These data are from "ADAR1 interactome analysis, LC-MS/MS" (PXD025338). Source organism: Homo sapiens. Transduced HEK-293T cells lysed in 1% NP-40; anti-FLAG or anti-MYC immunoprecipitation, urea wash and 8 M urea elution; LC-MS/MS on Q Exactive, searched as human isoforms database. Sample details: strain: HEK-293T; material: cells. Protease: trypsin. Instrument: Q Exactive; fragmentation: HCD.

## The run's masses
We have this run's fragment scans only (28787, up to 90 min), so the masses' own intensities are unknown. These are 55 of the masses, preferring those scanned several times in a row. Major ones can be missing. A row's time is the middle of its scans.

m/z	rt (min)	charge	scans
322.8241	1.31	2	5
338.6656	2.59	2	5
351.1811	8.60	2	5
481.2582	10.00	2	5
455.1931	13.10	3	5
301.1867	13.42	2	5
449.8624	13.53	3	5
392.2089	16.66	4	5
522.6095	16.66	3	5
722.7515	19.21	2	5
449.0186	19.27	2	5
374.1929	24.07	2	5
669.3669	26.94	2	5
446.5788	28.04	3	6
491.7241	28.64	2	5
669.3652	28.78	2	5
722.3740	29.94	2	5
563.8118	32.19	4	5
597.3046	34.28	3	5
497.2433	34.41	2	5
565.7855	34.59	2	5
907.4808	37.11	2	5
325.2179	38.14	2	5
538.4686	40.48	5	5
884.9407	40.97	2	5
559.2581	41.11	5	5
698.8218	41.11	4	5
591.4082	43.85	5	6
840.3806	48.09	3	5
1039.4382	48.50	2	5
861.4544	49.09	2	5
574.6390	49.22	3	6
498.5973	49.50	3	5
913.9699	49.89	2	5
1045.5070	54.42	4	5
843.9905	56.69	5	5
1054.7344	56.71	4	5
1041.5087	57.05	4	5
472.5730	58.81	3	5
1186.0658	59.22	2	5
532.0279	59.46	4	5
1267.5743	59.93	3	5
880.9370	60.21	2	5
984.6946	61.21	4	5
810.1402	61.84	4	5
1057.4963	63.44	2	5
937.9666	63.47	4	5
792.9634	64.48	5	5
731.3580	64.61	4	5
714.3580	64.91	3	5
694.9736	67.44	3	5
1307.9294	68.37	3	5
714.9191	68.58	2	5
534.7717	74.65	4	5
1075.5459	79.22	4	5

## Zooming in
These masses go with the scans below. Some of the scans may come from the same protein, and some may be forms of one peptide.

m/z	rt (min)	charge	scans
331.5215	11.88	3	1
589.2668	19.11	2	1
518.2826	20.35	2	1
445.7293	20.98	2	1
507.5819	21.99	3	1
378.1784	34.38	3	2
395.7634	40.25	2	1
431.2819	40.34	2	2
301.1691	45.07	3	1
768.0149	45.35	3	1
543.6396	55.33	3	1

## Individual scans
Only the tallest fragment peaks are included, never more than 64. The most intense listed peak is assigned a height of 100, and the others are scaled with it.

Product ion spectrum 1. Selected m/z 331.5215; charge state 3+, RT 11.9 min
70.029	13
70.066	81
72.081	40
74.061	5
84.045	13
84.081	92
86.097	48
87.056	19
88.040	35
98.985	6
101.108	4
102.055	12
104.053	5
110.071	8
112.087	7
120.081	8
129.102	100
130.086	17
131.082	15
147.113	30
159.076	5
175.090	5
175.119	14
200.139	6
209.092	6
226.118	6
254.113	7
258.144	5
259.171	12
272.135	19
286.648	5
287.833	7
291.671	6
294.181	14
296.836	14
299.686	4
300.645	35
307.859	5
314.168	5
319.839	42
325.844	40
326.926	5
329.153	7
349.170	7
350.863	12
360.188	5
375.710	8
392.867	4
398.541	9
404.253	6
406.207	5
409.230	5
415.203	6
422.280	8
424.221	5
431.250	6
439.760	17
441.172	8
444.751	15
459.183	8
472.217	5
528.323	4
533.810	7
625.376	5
Candidate peptides:
1) NKDNVKFK: 0.99
Peak identities: 72.081 imm(V), 74.061 y1++, 84.081 imm(K-NH3), 87.056 a1, 88.040 imm(D), 101.108 imm(K), 120.081 imm(F), 129.102 y1-H2O, 130.086 y1-NH3, 147.113 y1, 226.118 b2-NH3, 294.181 y2, 325.844 precursor-NH3+++, 375.710 y6++, 422.280 y3, 431.250 y7-NH3++, 439.760 y7++, 472.217 b4

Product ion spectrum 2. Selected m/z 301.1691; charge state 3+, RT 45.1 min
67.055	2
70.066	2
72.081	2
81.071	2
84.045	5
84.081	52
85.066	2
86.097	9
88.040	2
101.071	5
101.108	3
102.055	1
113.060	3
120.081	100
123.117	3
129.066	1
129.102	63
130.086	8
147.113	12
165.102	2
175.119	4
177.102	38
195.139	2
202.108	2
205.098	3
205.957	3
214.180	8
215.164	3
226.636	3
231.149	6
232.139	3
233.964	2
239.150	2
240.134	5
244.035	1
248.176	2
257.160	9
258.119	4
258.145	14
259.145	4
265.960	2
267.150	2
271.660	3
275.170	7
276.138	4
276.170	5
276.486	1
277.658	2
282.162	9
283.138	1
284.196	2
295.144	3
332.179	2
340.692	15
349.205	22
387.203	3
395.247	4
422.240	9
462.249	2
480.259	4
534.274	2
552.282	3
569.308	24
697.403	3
Candidate peptides:
1) GFKFFQK: 0.99
Peak identities: 84.045 imm(Q-NH3), 84.081 imm(K-NH3), 101.071 imm(Q), 101.108 imm(K), 120.081 imm(F), 129.102 y1-H2O, 130.086 y1-NH3, 147.113 y1, 177.102 a2, 205.098 b2, 248.176 internal FK-CO, 257.160 y2-H2O, 258.145 y2-NH3, 267.150 internal FF-CO, 275.170 y2, 276.170 internal FK, 282.162 y6+++, 295.144 internal FF, 340.692 y5-NH3++, 349.205 y5++, 422.240 y3, 462.249 b4-H2O, 480.259 b4, 552.282 y4-NH3, 569.308 y4, 697.403 y5

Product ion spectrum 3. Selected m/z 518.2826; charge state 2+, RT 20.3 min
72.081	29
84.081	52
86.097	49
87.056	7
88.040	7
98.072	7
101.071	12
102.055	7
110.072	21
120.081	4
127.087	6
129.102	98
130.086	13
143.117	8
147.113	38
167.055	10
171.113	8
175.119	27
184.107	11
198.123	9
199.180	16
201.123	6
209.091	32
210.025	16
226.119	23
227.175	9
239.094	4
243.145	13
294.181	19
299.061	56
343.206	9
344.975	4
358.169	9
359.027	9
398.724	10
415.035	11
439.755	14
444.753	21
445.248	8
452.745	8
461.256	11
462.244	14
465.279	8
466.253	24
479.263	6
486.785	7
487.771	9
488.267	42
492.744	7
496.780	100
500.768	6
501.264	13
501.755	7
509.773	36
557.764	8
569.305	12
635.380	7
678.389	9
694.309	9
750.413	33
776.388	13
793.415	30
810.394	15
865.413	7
Compared with scan 1, this peptide measures about 43.01 Da heavier. The peaks in common include that scan's y1 and y2. Shifted by that mass, divided by the ion's charge: scan 1's y3 to 465.279, y7++ to 461.256.
Candidate peptides:
1) NKDNVK[Carbamyl]FK: 0.90
Peak identities: 72.081 imm(V), 84.081 imm(K-NH3), 87.056 a1, 88.040 imm(D), 120.081 imm(F), 129.102 y1-H2O, 130.086 y1-NH3, 147.113 y1, 226.119 b2-NH3, 243.145 b2, 294.181 y2, 358.169 b3, 452.745 y7-NH3++, 461.256 y7++, 465.279 y3, 509.773 precursor-NH3++, 678.389 y5, 776.388 y6-NH3, 793.415 y6

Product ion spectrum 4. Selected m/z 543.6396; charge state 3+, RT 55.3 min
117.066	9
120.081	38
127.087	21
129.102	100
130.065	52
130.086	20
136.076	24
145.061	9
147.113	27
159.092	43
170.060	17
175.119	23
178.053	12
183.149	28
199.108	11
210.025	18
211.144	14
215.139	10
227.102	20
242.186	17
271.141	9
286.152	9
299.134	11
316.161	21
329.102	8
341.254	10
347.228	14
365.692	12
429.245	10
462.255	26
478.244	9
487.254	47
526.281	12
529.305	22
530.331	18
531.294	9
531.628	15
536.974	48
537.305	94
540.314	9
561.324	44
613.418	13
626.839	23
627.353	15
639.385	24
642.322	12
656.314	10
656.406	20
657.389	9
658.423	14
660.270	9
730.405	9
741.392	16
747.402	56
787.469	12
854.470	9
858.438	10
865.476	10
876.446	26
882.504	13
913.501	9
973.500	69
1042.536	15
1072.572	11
Candidate peptides:
1) SGK[Carbamyl]LKVPEWVDTVK: 0.75
2) [Carbamyl]-SGKLKVPEWVDTVK: 0.15
Peak identities (first sequence): 117.066 a2, 129.102 y1-H2O, 130.086 y1-NH3, 145.061 b2, 147.113 y1, 159.092 imm(W), 199.108 internal PE-CO, 227.102 internal PE, 242.186 internal LK, 299.134 b3-NH3, 316.161 b3, 341.254 internal LKV, 347.228 y3, 365.692 y6-NH3++, 429.245 b4, 462.255 y4, 478.244 y8-H2O++, 487.254 y8++, 526.281 b9-NH3++, 540.314 b5-NH3, 561.324 y5, 639.385 b6-NH3, 656.406 b6, 747.402 y6, 858.438 y7-H2O, 865.476 b8-NH3, 876.446 y7, 882.504 b8, 973.500 y8, 1072.572 y9

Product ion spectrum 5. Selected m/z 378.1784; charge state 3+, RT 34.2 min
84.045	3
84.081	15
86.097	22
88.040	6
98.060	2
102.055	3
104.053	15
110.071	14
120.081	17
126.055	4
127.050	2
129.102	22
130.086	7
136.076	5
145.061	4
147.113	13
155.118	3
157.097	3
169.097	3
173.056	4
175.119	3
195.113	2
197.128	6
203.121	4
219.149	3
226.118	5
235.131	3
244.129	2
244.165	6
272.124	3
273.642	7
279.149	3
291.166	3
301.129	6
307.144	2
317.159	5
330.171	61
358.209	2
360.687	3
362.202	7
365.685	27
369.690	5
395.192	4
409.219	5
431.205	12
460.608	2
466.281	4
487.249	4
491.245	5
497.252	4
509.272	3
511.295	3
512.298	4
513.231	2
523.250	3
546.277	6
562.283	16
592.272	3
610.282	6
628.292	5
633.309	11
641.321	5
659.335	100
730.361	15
Candidate peptides:
1) N[Deamidated]GVMPSHFSR: 0.98
Peak identities: 88.040 a1, 104.053 imm(M), 110.071 imm(H), 120.081 imm(F), 145.061 a2, 173.056 b2, 175.119 y1, 244.129 a3, 272.124 b3, 273.642 y4++, 317.159 y5++, 365.685 y6++, 409.219 y3, 431.205 y7++, 546.277 y4, 633.309 y5, 730.361 y6

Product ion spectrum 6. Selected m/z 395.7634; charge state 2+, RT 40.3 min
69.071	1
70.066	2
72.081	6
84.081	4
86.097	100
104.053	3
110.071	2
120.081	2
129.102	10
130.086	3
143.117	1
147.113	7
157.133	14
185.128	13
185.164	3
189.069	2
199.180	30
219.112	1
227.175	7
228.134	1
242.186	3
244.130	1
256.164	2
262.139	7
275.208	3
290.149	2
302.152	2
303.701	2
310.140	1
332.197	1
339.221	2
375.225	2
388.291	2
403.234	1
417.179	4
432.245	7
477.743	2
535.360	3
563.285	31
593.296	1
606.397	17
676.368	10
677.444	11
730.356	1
Candidate peptides:
1) LAAFLKK: 0.99
Peak identities: 84.081 imm(K-NH3), 86.097 imm(L/I), 120.081 imm(F), 129.102 y1-H2O, 130.086 y1-NH3, 147.113 y1, 157.133 a2, 185.128 b2, 219.112 internal AF, 242.186 internal LK, 256.164 b3, 275.208 y2, 290.149 internal AAF, 303.701 y5++, 332.197 internal AFL, 339.221 y6++, 388.291 y3, 403.234 b4, 535.360 y4, 606.397 y5

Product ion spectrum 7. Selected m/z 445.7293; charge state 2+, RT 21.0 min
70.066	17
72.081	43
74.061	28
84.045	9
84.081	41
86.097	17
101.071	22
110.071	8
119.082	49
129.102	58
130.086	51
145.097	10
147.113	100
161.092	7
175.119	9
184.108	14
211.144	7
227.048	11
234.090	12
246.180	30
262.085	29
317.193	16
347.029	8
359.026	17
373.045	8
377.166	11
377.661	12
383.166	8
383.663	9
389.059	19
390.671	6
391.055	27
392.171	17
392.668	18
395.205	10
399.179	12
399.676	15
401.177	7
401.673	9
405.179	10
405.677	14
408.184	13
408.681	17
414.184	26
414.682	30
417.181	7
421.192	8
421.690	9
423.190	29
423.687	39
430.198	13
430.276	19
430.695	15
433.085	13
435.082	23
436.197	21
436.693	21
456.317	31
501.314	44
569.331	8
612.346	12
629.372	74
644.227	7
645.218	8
Candidate peptides:
1) TC[Carbamidomethyl]QALAAR: 0.99
Peak identities: 74.061 a1, 84.045 imm(Q-NH3), 86.097 imm(L/I), 101.071 imm(Q), 175.119 y1, 234.090 a2, 262.085 b2, 317.193 y3, 395.205 y7++, 430.276 y4, 501.314 y5, 612.346 y6-NH3, 629.372 y6

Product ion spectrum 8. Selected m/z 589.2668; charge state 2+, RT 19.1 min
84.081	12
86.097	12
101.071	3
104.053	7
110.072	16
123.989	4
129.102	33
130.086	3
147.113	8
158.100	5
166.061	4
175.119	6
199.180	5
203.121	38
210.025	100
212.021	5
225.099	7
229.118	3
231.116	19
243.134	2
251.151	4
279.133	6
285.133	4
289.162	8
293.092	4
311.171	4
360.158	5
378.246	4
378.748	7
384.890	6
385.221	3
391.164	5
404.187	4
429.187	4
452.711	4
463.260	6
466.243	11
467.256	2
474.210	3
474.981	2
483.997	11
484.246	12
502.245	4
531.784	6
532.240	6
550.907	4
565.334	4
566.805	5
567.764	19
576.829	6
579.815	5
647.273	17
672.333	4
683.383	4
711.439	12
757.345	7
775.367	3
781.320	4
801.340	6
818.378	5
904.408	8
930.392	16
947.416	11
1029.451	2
Candidate peptides:
1) MVEK[Carbamyl]DQDGGR: 0.90
Peak identities: 101.071 imm(Q), 104.053 imm(M), 175.119 y1, 203.121 a2, 231.116 b2, 289.162 y3, 360.158 b3, 404.187 y4, 474.210 y8++, 647.273 y6, 801.340 y7-NH3, 818.378 y7, 930.392 y8-NH3, 947.416 y8, 1029.451 y9-NH3

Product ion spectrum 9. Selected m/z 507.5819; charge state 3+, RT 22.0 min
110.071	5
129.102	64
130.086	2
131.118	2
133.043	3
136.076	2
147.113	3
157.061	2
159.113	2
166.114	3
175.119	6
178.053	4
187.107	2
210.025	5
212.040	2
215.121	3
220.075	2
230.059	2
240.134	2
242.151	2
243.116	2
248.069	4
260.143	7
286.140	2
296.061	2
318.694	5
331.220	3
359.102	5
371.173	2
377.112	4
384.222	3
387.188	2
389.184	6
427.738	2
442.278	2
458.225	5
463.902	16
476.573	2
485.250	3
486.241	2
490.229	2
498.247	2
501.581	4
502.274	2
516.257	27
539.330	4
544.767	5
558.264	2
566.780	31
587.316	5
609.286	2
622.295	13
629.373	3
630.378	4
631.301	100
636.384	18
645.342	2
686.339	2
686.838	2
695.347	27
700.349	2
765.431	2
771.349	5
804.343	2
Candidate peptides:
1) MKETPLSNC[Carbamidomethyl]ERR: 0.99
Peak identities: 133.043 imm(C(cam)), 166.114 y2++, 175.119 y1, 243.116 b2-NH3, 260.143 b2, 331.220 y2, 371.173 b3-H2O, 389.184 b3, 463.902 y11+++, 490.229 b4, 501.581 precursor-H2O+++, 516.257 y8++, 558.264 y9-NH3++, 566.780 y9++, 622.295 y10-H2O++, 631.301 y10++, 686.339 y11-H2O++, 686.838 y11-NH3++, 695.347 y11++, 804.343 y6-NH3

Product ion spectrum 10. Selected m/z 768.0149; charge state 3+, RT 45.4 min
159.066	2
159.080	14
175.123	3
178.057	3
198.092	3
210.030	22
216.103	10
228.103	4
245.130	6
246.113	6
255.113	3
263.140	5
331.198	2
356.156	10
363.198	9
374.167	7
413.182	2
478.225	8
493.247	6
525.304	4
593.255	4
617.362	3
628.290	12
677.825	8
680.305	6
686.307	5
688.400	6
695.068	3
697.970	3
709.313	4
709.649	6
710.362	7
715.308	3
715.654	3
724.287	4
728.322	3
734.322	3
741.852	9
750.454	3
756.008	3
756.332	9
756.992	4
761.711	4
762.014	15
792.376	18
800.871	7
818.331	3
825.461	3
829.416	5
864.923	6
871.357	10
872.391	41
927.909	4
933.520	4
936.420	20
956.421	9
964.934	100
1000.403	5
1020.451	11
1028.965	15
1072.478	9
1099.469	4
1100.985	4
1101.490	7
Candidate peptides:
1) TGSQGQC[Carbamidomethyl]TQVRVEFMDDTSR: 0.99
Peak identities: 356.156 b4-H2O, 363.198 y3, 374.167 b4, 413.182 b5-H2O, 478.225 y4, 593.255 y5, 628.290 y10++, 677.825 y11++, 686.307 y17+++, 724.287 y6, 734.322 y19+++, 741.852 y12++, 792.376 y13++, 871.357 y7, 872.391 y14++, 927.909 y15-NH3++, 936.420 y15++, 956.421 y16-NH3++, 964.934 y16++, 1000.403 y8, 1020.451 y17-NH3++, 1028.965 y17++, 1072.478 y18++, 1099.469 y9, 1100.985 y19++, 1101.490 y19++ M+1

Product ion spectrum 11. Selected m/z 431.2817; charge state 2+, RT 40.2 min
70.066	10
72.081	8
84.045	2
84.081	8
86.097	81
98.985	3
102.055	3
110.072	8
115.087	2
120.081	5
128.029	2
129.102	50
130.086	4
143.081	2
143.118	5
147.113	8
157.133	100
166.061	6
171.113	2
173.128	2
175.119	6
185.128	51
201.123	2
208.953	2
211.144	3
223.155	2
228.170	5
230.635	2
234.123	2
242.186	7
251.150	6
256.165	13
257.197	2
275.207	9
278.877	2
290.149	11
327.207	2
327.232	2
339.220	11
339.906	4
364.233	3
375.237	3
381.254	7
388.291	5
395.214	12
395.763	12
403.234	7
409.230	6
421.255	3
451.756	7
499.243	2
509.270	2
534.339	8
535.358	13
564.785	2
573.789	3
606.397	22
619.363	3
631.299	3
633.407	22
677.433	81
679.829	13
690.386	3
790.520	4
Against scan 6, this peptide measures about 71.04 Da heavier. The peaks in common include that scan's y1, y2, y3, y4, y5 and y6++. Moved by the same mass: scan 6's b2 to 256.165 (b3 here).
Candidate peptides:
1) ALAAFLKK: 0.99
Peak identities: 84.081 imm(K-NH3), 86.097 imm(L/I), 115.087 internal AA-CO, 120.081 imm(F), 129.102 y1-H2O, 130.086 y1-NH3, 143.081 internal AA, 147.113 y1, 157.133 a2, 185.128 b2, 228.170 a3, 242.186 internal LK, 256.165 b3, 257.197 y2-H2O, 275.207 y2, 290.149 internal AAF, 339.220 y6++, 388.291 y3, 395.763 y7++, 403.234 internal LAAF, 535.358 y4, 606.397 y5, 677.433 y6, 790.520 y7

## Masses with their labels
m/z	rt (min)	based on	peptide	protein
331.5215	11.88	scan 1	NKDNVKFK	RPL38
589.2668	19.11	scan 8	MVEK[Carbamyl]DQDGGR	RPS19
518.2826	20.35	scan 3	NKDNVK[Carbamyl]FK	RPL38
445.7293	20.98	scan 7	TC[Carbamidomethyl]QALAAR	TRMT61A
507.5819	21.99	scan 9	MKETPLSNC[Carbamidomethyl]ERR	EXOSC9
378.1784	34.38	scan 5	N[Deamidated]GVMPSHFSR	RPS19
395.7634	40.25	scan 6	LAAFLKK	RPS19
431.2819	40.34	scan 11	ALAAFLKK	RPS19
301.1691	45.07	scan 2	GFKFFQK	PTBP1
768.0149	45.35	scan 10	TGSQGQC[Carbamidomethyl]TQVRVEFMDDTSR	RPS28
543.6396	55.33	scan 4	SGK[Carbamyl]LKVPEWVDTVK (site uncertain)	RPS19

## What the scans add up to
- Scans 4, 5, 6, 8 and 11: 5 peptides of Small ribosomal subunit protein eS19 (RPS19, P39019). These scans cover residues 17-38, 85-94 and 112-121 of its 145 residues.